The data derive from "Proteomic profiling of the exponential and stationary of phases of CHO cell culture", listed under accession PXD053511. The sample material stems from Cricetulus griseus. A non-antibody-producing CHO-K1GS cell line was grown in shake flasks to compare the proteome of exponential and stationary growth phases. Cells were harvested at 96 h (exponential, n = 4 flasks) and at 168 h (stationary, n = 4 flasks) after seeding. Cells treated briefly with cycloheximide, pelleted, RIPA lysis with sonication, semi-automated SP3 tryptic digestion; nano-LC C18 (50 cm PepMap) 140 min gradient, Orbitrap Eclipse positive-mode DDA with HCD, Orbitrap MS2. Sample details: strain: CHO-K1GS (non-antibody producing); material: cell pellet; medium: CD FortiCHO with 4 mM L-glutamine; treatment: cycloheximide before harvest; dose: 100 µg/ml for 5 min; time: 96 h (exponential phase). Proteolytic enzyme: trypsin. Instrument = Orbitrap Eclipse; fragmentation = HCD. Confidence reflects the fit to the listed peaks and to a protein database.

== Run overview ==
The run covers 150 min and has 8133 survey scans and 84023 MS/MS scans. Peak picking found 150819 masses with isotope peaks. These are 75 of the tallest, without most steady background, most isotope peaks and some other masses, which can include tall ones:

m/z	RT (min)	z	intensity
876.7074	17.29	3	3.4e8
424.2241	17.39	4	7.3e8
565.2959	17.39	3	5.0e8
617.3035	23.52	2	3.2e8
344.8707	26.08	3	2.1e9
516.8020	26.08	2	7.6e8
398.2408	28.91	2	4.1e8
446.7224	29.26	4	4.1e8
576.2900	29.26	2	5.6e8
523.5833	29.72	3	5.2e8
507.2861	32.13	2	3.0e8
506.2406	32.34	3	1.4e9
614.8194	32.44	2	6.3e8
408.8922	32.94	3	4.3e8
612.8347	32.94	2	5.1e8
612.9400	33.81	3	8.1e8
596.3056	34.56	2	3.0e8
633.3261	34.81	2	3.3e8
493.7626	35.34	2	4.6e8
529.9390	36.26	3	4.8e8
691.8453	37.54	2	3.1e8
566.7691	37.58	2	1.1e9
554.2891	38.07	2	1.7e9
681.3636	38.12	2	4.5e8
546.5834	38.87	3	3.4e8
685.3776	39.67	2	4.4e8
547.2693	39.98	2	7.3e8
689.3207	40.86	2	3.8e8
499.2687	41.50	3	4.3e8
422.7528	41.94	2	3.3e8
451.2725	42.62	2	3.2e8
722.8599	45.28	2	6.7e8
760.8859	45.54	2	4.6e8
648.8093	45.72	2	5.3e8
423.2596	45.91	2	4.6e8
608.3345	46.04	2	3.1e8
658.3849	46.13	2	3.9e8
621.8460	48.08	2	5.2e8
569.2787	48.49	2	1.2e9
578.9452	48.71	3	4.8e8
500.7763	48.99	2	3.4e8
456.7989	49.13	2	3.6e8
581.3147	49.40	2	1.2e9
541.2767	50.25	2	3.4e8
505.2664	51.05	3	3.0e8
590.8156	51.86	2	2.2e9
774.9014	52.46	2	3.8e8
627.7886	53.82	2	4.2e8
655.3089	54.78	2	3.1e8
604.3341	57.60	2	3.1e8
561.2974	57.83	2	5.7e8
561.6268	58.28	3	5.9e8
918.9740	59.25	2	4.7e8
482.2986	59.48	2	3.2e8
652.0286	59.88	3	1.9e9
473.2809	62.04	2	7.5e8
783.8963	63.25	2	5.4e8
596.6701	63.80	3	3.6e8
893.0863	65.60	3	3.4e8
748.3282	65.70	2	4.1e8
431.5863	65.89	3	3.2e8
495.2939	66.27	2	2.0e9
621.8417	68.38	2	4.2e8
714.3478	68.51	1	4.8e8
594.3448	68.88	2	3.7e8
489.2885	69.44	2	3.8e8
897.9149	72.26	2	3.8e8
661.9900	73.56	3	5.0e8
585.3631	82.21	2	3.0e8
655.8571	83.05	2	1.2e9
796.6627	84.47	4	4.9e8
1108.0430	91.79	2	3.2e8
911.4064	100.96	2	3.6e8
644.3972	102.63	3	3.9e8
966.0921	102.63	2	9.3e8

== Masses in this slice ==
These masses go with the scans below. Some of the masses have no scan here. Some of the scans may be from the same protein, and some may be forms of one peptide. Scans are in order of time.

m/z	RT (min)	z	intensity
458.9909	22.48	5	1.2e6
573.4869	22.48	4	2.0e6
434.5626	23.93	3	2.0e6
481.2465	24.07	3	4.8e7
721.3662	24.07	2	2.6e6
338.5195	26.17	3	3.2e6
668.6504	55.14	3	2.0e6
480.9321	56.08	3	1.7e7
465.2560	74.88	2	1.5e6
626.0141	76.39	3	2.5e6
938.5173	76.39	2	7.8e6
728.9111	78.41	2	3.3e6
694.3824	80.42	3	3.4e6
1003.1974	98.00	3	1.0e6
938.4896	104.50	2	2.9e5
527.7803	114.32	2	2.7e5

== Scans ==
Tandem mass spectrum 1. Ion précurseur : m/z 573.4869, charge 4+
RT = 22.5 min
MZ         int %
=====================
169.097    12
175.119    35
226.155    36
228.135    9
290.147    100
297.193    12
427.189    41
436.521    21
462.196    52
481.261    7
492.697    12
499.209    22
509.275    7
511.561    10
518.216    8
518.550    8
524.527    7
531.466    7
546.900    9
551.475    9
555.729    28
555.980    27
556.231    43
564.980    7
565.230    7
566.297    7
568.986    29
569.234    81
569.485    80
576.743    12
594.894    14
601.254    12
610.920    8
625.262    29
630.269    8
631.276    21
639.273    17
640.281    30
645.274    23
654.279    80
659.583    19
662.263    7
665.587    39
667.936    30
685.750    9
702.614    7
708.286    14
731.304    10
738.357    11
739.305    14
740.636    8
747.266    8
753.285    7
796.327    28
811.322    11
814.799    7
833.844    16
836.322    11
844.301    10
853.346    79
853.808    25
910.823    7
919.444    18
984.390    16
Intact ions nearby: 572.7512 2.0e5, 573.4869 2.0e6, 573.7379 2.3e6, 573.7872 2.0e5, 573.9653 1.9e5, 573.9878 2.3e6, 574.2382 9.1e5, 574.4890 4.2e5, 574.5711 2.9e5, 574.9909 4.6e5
Ranking: unidentified

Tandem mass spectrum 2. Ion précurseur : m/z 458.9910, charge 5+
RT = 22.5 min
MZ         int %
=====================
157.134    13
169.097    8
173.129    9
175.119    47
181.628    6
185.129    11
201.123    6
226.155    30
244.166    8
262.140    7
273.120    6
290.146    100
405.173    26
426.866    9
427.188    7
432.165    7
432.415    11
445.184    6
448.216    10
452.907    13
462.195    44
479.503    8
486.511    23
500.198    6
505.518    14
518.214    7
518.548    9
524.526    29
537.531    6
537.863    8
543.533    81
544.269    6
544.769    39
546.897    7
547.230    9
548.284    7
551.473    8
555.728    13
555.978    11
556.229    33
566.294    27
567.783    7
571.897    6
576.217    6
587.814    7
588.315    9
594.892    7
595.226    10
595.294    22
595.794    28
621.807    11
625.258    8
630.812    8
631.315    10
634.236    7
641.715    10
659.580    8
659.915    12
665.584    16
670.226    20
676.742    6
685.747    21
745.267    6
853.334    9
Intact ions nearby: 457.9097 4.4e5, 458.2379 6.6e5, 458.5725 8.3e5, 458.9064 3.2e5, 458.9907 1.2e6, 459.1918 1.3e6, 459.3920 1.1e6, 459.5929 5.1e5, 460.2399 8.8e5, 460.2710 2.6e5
Ranking: no confident match

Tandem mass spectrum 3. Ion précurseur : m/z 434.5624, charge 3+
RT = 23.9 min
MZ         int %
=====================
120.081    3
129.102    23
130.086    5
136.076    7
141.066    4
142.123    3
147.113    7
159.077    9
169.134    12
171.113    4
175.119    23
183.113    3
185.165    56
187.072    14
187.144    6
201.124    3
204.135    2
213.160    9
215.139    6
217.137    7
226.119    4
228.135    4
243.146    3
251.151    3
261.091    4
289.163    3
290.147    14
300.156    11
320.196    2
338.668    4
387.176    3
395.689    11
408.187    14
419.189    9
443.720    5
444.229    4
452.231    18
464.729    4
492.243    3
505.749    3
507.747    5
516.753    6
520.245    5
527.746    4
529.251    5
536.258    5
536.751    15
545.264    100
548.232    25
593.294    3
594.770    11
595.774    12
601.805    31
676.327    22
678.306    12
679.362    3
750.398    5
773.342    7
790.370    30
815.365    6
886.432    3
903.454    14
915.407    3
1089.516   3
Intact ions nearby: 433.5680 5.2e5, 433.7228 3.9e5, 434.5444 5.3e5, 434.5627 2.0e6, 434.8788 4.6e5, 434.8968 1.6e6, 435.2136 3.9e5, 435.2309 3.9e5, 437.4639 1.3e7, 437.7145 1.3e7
Ranking:
1) VIGELNKEEDR: confident, 99%
Protein: GTP-binding protein 10 (Gtpbp10, G3HL83)
Assignments: int(GE-CO) 159.08, int(IG) 171.11, y_1 175.12, a_2 185.17, int(GE) 187.07, b_2 213.16, int(LN) 228.14, int(NK) 243.15, y_2 290.15, int(IGE) 300.16, y_5^2 338.67, y_6-NH3^2 387.18, y_6^2 395.69, y_3 419.19, y_7-NH3^2 443.72, y_7^2 452.23, y_8-H2O^2 507.75, y_8^2 516.75, y_9-H2O^2 536.26, y_9-NH3^2 536.75, y_9^2 545.26, y_4 548.23, y_10-NH3^2 593.29, y_10^2 601.81, y_5 676.33, y_6-NH3 773.34, y_6 790.37, y_7-NH3 886.43, y_7 903.45, y_9 1089.52

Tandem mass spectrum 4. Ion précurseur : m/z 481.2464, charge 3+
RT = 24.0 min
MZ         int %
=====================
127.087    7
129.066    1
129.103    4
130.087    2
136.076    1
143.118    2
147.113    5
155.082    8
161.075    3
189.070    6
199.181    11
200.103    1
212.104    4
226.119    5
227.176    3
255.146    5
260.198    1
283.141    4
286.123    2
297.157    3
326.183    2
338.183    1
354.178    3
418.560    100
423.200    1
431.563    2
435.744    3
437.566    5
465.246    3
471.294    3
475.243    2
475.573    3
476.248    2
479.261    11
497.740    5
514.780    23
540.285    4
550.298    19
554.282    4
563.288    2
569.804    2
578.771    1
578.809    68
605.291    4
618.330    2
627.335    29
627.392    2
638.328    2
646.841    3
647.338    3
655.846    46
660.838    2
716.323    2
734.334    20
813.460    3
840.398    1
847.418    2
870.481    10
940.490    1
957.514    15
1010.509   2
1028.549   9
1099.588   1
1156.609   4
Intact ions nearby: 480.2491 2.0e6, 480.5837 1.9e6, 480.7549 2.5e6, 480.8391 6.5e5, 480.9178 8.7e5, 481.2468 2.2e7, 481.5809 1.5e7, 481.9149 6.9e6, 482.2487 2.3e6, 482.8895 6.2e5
Ranking:
1) MGPGAASGGERPNLK: confident, 99%
Protein: small monomeric GTPase (Rab1b, G3I2E9)
Assignments: int(GP-CO) 127.09, int(GA) 129.07, y_1-H2O 129.10, y_1-NH3 130.09, y_1 147.11, int(GP) 155.08, a_2 161.08, b_2 189.07, int(GAA) 200.10, int(PN) 212.10, int(PGA) 226.12, y_2 260.20, int(GPGA) 283.14, b_3 286.12, int(PGAA) 297.16, y_13^3 418.56, y_8^2 435.74, y_14^3 437.57, y_4 471.29, precursor-H2O^3 475.24, precursor-NH3^3 475.57, y_9^2 479.26, y_10^2 514.78, y_11^2 550.30, y_12-H2O^2 569.80, y_12^2 578.81, y_13-H2O^2 618.33, y_13^2 627.34, y_5 627.39, y_14-H2O^2 646.84, y_14-NH3^2 647.34, y_14^2 655.85, y_7 813.46, y_8 870.48, y_9-NH3 940.49, y_9 957.51, y_10 1028.55, y_11 1099.59, y_12 1156.61
Likely co-fragmented peptide: LIEEETAR/2 at m/z 480.75, with b_2 227.18, y_4 476.25, y_5 605.29, y_6 734.33, y_7 847.42

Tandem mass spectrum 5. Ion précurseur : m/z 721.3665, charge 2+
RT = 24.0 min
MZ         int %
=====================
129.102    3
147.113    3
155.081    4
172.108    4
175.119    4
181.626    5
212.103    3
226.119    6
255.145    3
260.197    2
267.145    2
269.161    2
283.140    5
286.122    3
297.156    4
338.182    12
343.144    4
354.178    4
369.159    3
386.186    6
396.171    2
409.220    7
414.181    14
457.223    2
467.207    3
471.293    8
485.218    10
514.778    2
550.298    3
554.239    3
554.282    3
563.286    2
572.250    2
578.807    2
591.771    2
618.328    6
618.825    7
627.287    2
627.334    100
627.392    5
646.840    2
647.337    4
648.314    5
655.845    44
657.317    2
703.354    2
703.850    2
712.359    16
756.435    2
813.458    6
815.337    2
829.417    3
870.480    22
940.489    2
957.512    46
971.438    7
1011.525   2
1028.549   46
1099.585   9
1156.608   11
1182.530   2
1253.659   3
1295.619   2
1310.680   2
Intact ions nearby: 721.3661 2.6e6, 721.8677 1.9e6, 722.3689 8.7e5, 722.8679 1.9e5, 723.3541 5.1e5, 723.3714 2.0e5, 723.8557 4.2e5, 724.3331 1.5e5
The same neutral mass as scan 4, in a different charge state and at about the same time. The peaks in common include scan 4's y_10, y_10^2, y_11, y_11^2, y_12, y_12^2, y_13^2 and y_14^2.
Ranking:
1) MGPGAASGGERPNLK: confident, 99%
Protein: small monomeric GTPase (Rab1b, G3I2E9)
Assignments: y_1-H2O 129.10, y_1 147.11, int(GP) 155.08, int(PN) 212.10, int(PGA) 226.12, y_2 260.20, int(GPGA) 283.14, b_3 286.12, int(PGAA) 297.16, b_4 343.14, a_5 386.19, b_5-H2O 396.17, b_5 414.18, a_6 457.22, b_6-H2O 467.21, y_4 471.29, b_6 485.22, y_10^2 514.78, y_11^2 550.30, b_7-H2O 554.24, b_7 572.25, y_12^2 578.81, b_13^2 591.77, y_13-H2O^2 618.33, y_13-NH3^2 618.83, y_13^2 627.33, y_5 627.39, y_14-H2O^2 646.84, y_14-NH3^2 647.34, b_14^2 648.31, y_14^2 655.85, precursor-H2O^2 712.36, y_6 756.44, y_7 813.46, b_10 815.34, y_8 870.48, y_9-NH3 940.49, y_9 957.51, b_11 971.44, y_10-NH3 1011.53, y_10 1028.55, y_11 1099.59, y_12 1156.61, b_13 1182.53, y_13 1253.66, b_14 1295.62, y_14 1310.68

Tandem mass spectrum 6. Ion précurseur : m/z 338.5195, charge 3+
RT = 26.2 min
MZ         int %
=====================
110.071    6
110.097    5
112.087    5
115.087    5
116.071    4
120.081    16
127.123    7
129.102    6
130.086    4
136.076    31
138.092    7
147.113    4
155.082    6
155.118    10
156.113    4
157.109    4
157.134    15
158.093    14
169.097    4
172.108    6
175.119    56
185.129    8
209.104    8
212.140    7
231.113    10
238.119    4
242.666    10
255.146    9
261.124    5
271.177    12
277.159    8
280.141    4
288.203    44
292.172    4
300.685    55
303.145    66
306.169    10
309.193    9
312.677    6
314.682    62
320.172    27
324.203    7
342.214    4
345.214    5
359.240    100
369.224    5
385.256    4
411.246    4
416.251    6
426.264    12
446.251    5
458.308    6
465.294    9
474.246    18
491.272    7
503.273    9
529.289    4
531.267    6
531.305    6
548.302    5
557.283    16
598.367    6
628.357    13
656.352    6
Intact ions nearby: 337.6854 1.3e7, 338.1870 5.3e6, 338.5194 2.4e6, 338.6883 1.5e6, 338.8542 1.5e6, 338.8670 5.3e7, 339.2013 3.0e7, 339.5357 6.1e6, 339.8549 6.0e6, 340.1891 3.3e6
Ranking:
1) EFLAHAPTK: probable, 90%
Protein: Retinitis pigmentosa 9 protein isoform X3 (Rp9, A0A9J7JM63)
Assignments: Imm-H 110.07, y_2-NH3^2 116.07, Imm-F 120.08, y_1-H2O 129.10, y_1-NH3 130.09, y_1 147.11, y_5^2 277.16, y_6^2 312.68, y_3 345.21, y_7^2 369.22, y_4 416.25

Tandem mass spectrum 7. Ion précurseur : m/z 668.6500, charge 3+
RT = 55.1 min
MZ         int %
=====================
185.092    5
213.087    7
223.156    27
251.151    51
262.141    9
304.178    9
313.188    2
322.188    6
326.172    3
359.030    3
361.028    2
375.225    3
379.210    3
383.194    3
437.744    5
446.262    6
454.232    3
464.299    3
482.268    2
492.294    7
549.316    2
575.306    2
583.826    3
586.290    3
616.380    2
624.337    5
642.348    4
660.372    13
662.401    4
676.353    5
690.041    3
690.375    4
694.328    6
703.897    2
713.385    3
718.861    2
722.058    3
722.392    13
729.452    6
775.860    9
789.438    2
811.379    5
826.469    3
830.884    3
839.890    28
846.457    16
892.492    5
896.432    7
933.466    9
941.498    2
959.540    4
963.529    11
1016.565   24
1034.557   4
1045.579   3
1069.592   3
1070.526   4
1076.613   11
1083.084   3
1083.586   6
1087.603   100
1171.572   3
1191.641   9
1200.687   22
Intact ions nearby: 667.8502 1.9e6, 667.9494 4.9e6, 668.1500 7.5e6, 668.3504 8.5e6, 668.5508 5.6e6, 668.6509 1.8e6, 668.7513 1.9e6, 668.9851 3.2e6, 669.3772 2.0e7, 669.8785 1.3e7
Ranking:
1) DPLGAYSETHSDDITQVR: confident, 99%
Protein: WD repeat-containing protein 89 (Wdr89, A0A9J7G1K7)
Assignments: a_2 185.09, b_2 213.09, b_3 326.17, b_4 383.19, b_5 454.23, y_10^2 586.29, y_5 616.38, y_12^2 694.33, y_13^2 775.86, y_14^2 811.38, y_15-H2O^2 830.88, y_15^2 839.89, y_16^2 896.43, y_8 933.47, y_9 1070.53, y_10 1171.57
Likely co-fragmented peptide: HLAGLGLTEAIDK/2 at m/z 669.38, with b_2 251.15, y_2 262.14, b_3 322.19, y_3 375.23, b_4 379.21, y_4 446.26, b_5 492.29, b_6 549.32, y_5 575.31, b_7 662.40, y_6 676.35, y_7 789.44, y_8 846.46, b_9 892.49, y_9 959.54, b_10 963.53, y_10 1016.57, b_11 1076.61, y_11 1087.60, b_12 1191.64, y_12 1200.69

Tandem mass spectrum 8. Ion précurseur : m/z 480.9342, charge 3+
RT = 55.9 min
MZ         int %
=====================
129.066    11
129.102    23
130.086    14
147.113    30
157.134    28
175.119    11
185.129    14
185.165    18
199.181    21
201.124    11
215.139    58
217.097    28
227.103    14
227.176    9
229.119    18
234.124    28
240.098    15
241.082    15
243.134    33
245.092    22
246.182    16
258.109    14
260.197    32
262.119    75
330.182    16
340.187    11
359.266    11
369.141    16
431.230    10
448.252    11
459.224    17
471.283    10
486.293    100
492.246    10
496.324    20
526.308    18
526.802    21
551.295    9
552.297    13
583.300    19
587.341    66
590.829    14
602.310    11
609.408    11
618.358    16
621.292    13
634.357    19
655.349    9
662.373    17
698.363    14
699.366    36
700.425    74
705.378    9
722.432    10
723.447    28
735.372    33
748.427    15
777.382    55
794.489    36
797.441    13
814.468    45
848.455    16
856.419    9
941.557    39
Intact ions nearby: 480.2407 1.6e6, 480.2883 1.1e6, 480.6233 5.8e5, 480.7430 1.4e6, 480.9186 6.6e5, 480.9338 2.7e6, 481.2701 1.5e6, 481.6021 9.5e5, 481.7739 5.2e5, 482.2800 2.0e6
Ranking:
1) IEEQFANLHIVK: confident, 99%
Protein: WD repeat-containing protein 89 (Wdr89, A0A9J7G1K7)
Assignments: y_1-H2O 129.10, y_1-NH3 130.09, y_1 147.11, a_2 215.14, b_2 243.13, y_2 246.18, y_3 359.27, y_8^2 471.28, y_4 496.32, y_9-NH3^2 526.80, y_10-H2O^2 590.83, y_5 609.41, y_11-H2O^2 655.35, y_6 723.45, y_7 794.49, y_8 941.56
Likely co-fragmented peptide: FNITPEIK/2 at m/z 481.27, with y_2 260.20, b_2 262.12, y_4 486.29, y_5 587.34, y_6 700.43, y_7 814.47

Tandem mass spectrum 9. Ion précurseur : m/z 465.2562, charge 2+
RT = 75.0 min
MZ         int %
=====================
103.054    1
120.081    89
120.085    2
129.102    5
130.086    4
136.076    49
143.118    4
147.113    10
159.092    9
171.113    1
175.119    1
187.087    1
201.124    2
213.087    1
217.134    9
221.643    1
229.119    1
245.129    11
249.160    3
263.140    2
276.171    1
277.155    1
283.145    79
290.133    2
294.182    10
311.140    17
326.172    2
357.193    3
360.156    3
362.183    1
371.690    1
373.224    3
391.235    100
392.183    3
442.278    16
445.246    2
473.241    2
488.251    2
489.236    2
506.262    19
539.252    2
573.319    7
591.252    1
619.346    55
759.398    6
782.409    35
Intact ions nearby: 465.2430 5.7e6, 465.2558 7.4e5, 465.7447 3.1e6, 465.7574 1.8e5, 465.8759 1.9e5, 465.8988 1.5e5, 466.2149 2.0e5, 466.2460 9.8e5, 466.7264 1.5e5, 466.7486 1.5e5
Ranking:
1) GLWMPLGR: probable, 90%
Protein: Retinitis pigmentosa 9 protein isoform X3 (Rp9, A0A9J7JM63)
Assignments: a_2 143.12, Imm-W 159.09, b_2 171.11, y_1 175.12, y_4^2 221.64, b_3 357.19, y_6-NH3^2 371.69, y_4 442.28, y_5 573.32, y_6 759.40
Likely co-fragmented peptide: FYIDPFK/2 at m/z 465.24, with y_1 147.11, y_2 294.18, b_2 311.14, y_3 391.24, y_4 506.26, b_4 539.25, y_5 619.35, y_6 782.41

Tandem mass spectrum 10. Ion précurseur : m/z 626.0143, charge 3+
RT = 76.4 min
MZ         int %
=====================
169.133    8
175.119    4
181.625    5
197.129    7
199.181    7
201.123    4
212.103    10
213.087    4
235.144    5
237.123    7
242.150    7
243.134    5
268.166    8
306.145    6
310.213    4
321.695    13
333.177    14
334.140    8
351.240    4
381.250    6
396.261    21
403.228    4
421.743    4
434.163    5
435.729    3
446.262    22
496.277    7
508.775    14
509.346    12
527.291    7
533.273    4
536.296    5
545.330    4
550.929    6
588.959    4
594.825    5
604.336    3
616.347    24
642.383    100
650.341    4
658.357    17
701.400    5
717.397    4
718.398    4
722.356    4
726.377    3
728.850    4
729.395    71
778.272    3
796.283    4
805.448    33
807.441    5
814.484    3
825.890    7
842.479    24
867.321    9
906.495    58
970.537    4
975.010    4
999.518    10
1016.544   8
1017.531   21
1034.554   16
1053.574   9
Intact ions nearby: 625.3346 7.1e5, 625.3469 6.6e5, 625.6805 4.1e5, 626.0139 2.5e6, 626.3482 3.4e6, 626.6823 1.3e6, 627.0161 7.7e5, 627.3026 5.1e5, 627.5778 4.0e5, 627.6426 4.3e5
Ranking:
1) (ac)-AGYKPVAIQTYPVLGEK: confident, 99%
Protein: U3 small nucleolar RNA-associated protein 15 homolog (LOC100755487, A0A8C2M625)
Assignments: int(PV-CO) 169.13, int(PV) 197.13, int(IQ) 242.15, int(PVA) 268.17, a_3 306.15, int(PVL) 310.21, y_6^2 321.70, y_3 333.18, b_3 334.14, int(PVAI) 381.25, int(KPVA) 396.26, y_7^2 403.23, b_8^2 421.74, y_4 446.26, int(PVLGE) 496.28, y_9-H2O^2 508.78, b_10-H2O^2 527.29, b_10^2 536.30, y_5 545.33, y_6 642.38, b_6 658.36, a_7 701.40, b_7 729.40, y_7 805.45, a_8 814.48, b_8 842.48, y_8 906.50, b_9 970.54, y_9-H2O 1016.54, y_9-NH3 1017.53, y_9 1034.55, b_10-H2O 1053.57

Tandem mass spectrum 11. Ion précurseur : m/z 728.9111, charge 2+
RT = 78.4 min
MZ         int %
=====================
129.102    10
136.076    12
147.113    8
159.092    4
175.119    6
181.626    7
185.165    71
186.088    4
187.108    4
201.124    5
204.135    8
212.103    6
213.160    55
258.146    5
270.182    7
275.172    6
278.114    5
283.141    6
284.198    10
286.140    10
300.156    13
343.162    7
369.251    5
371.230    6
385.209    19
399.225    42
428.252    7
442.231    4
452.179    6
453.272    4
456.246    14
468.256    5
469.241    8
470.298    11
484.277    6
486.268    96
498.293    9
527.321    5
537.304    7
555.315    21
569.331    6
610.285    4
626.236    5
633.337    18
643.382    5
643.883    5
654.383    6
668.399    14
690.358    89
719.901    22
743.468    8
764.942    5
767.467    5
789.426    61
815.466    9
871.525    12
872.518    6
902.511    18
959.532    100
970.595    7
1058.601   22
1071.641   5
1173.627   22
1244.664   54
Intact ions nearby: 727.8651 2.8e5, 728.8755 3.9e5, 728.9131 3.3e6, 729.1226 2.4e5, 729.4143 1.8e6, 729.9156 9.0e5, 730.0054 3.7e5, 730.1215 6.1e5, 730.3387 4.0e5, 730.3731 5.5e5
Ranking:
1) VIADVGLVGFPNAGK: confident, 99%
Protein: GTP-binding protein 10 (Gtpbp10, G3HL83)
Assignments: y_1-H2O 129.10, y_1 147.11, a_2 185.17, y_2-NH3 187.11, y_2 204.14, int(PN) 212.10, b_2 213.16, y_3-NH3 258.15, int(VGL) 270.18, y_3 275.17, int(PNA) 283.14, b_3 284.20, int(ADV) 286.14, int(IAD) 300.16, int(ADVG) 343.16, int(VGLV) 369.25, a_4 371.23, int(DVGL) 385.21, b_4 399.23, y_5-NH3 469.24, a_5 470.30, y_5 486.27, b_5 498.29, a_6 527.32, b_6-H2O 537.30, b_6 555.32, y_6 633.34, b_7 668.40, y_7 690.36, precursor-H2O^2 719.90, b_8 767.47, y_8 789.43, y_9 902.51, y_10 959.53, y_11 1058.60, y_12 1173.63, y_13 1244.66
Likely co-fragmented peptide: QGAETVQALLEVAK/2 at m/z 728.91, with b_2 186.09, y_7 743.47, y_8 871.53, y_9 970.60, y_10 1071.64

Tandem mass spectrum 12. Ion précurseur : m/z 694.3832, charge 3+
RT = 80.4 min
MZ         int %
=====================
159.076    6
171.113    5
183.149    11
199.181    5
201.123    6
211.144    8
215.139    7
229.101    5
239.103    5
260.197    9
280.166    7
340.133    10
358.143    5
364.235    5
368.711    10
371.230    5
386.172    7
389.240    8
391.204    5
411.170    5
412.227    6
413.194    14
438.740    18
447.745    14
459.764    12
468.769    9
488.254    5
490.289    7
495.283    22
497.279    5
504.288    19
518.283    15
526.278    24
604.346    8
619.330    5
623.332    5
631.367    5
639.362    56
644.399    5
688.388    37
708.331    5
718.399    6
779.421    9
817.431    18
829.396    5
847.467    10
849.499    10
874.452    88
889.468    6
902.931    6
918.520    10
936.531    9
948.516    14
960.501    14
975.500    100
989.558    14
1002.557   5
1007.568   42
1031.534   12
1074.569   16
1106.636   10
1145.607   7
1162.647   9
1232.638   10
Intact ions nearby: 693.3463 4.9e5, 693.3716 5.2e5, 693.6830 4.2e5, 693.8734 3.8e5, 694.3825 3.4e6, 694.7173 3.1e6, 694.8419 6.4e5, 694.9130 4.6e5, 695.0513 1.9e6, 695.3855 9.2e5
Ranking:
1) FQHIIPISAVTGEGIEELK: confident, 99%
Protein: GTP-binding protein 10 (Gtpbp10, G3HL83)
Assignments: int(SA) 159.08, int(AV) 171.11, int(IP-CO) 183.15, int(IS) 201.12, int(IP) 211.14, y_2 260.20, int(HII) 364.24, b_6^2 368.71, y_3-H2O 371.23, y_3 389.24, b_3 413.19, b_8-H2O^2 459.76, b_8^2 468.77, y_9^2 488.25, b_9-H2O^2 495.28, b_9^2 504.29, y_4 518.28, b_4 526.28, b_11^2 604.35, y_5 631.37, b_5 639.36, y_6 688.39, b_6-H2O 718.40, y_7 817.43, b_7 849.50, y_8 874.45, b_8-H2O 918.52, b_8 936.53, y_9 975.50, b_9-H2O 989.56, b_9 1007.57, y_10 1074.57, b_10 1106.64, y_11 1145.61, y_12 1232.64

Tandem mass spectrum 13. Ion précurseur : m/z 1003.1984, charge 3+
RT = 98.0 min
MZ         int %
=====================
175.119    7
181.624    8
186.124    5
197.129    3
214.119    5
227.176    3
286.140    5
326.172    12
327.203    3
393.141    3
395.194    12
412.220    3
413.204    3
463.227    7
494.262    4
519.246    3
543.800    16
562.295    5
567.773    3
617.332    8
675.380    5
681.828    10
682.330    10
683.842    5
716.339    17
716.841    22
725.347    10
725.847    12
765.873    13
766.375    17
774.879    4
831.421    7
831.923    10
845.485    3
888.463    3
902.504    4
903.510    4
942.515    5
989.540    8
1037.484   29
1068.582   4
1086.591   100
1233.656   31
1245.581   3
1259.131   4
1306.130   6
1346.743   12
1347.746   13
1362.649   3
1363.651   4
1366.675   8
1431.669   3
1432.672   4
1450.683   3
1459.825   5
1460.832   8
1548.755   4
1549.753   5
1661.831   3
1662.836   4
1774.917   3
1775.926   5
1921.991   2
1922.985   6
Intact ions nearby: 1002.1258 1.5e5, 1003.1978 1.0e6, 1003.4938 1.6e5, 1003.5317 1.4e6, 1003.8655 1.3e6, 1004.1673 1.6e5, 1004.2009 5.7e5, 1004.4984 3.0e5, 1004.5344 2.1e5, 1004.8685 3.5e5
Ranking:
1) NVLC(cam)VEHGQPVESVLLFPSGGLLVSSGGR: confident, 99%
Protein: U3 small nucleolar RNA-associated protein 15 homolog (LOC100755487, A0A8C2M625)
Assignments: y_1 175.12, a_2 186.12, int(PV) 197.13, b_2 214.12, int(LL) 227.18, int(PVE) 326.17, b_3 327.20, int(PSGGL) 412.22, int(PVES) 413.20, y_5 463.23, b_9^2 519.25, y_12^2 543.80, y_6 562.30, b_10^2 567.77, y_13^2 617.33, y_7 675.38, b_12^2 681.83, b_12^2+i 682.33, b_13-H2O^2 716.34, b_13-H2O^2+i 716.84, b_13^2 725.35, b_13^2+i 725.85, b_14-H2O^2 765.87, b_14-H2O^2+i 766.38, b_14^2 774.88, b_15^2 831.42, b_15^2+i 831.92, y_9 845.49, y_10 902.50, y_10+i 903.51, y_11 989.54, b_9 1037.48, y_12-H2O 1068.58, y_12 1086.59, y_13 1233.66, y_14 1346.74, y_14+i 1347.75, b_12 1362.65, b_12+i 1363.65, b_13-H2O 1431.67, b_13-H2O+i 1432.67, y_15 1459.83, y_15+i 1460.83, b_14 1548.76, b_14+i 1549.75, b_15 1661.83, b_15+i 1662.84, b_16 1774.92, b_16+i 1775.93, b_17 1921.99

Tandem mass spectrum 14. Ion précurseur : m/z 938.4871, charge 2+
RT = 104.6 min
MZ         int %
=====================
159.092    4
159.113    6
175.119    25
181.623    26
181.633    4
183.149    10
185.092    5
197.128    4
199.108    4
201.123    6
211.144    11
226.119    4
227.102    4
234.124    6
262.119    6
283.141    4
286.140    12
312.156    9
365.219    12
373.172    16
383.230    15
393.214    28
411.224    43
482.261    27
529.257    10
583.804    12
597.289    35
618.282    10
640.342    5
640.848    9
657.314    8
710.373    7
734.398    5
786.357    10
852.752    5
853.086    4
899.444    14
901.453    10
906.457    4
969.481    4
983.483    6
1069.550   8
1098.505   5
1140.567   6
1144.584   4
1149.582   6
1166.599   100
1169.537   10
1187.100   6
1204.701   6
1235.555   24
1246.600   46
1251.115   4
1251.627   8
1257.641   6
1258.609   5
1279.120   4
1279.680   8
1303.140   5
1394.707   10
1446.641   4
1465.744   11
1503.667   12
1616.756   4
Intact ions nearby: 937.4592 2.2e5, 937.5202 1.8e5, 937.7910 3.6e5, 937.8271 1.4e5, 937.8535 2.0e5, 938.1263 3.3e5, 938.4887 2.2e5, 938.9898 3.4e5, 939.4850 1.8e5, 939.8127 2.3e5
Ranking:
1) (pyro)-QISVADLPGLIEGAHMNK: confident, 99%
Protein: GTP-binding protein 10 (Gtpbp10, G3HL83)
Assignments: int(LP-CO) 183.15, a_2 197.13, int(IS) 201.12, int(LP) 211.14, int(VAD) 286.14, b_3 312.16, int(SVAD) 373.17, a_4 383.23, b_4-H2O 393.21, b_4 411.22, b_5 482.26, y_4 529.26, y_11^2 583.80, b_6 597.29, y_12^2 640.34, y_6 657.31, b_7 710.37, y_7 786.36, y_8 899.44, y_10 1069.55, y_11-NH3 1149.58, y_11 1166.60, y_12 1279.68, y_13 1394.71, y_14 1465.74

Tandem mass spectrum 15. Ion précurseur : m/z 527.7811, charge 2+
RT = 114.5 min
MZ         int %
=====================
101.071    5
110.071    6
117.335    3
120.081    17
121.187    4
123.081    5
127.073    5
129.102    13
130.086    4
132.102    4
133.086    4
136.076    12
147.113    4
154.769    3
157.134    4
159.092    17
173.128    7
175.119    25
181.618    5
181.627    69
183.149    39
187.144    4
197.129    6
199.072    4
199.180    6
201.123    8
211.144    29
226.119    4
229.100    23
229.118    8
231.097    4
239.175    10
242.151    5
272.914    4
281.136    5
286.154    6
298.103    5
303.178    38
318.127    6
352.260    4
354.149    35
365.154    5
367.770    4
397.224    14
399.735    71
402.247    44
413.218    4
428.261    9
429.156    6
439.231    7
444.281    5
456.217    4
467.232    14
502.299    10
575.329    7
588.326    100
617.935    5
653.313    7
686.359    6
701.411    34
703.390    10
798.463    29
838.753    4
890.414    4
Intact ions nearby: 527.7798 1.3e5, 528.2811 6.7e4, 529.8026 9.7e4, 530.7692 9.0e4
Ranking:
1) C(pyrocam)IPLWVGAR: likely, 75%
2) another sequence or form: unlikely, 25%
Protein: Glyceraldehyde-3-phosphate dehydrogenase, testis-specific (I79_012806, G3HPT5), if the peptide is right
Assignments: Imm-W 159.09, y_1 175.12, int(IP-CO) 183.15, int(IP) 211.14, a_2 229.10, y_3-NH3 286.15, y_3 303.18, b_3 354.15, int(PLW) 397.22, y_7^2 399.74, y_4 402.25, b_4 467.23, y_5 588.33, b_5 653.31, y_6 701.41, y_7 798.46

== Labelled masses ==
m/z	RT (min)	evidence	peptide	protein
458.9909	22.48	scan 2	unknown	-
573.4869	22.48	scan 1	unknown	-
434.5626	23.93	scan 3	VIGELNKEEDR	Gtpbp10
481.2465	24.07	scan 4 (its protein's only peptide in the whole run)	MGPGAASGGERPNLK	Rab1b (rests on one peptide)
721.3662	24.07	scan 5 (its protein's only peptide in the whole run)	MGPGAASGGERPNLK	Rab1b (rests on one peptide)
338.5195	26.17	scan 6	EFLAHAPTK	Rp9
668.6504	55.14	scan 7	DPLGAYSETHSDDITQVR	Wdr89
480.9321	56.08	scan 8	IEEQFANLHIVK	Wdr89
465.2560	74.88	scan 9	GLWMPLGR	Rp9
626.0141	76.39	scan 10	(ac)-AGYKPVAIQTYPVLGEK	U3 small nucleolar RNA-associated protein 15 homolog (A0A8C2M625)
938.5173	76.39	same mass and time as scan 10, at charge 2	(ac)-AGYKPVAIQTYPVLGEK	U3 small nucleolar RNA-associated protein 15 homolog (A0A8C2M625)
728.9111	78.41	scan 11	VIADVGLVGFPNAGK	Gtpbp10
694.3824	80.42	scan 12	FQHIIPISAVTGEGIEELK	Gtpbp10
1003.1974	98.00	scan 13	NVLC(cam)VEHGQPVESVLLFPSGGLLVSSGGR	U3 small nucleolar RNA-associated protein 15 homolog (A0A8C2M625)
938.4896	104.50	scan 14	(pyro)-QISVADLPGLIEGAHMNK	Gtpbp10
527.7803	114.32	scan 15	C(pyrocam)IPLWVGAR (uncertain)	Glyceraldehyde-3-phosphate dehydrogenase, testis-specific (G3HPT5), if the peptide is right

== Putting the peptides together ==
- Scans 3, 11, 12 and 14: 4 peptides of GTP-binding protein 10 (Gtpbp10, G3HL83). These scans cover residues 105-115, 147-161, 197-214 and 318-336 of its 369 residues.
- Scans 6 and 9: 2 peptides of Retinitis pigmentosa 9 protein isoform X3 (Rp9, A0A9J7JM63). These scans cover residues 124-140 of its 262 residues.
- Scans 7 and 8: 2 peptides of WD repeat-containing protein 89 (Wdr89, A0A9J7G1K7). These scans cover residues 55-66 and 210-227 of its 437 residues.
- Scans 10 and 13: 2 peptides of U3 small nucleolar RNA-associated protein 15 homolog (LOC100755487, A0A8C2M625). These scans cover residues 2-18 and 199-227 of its 527 residues.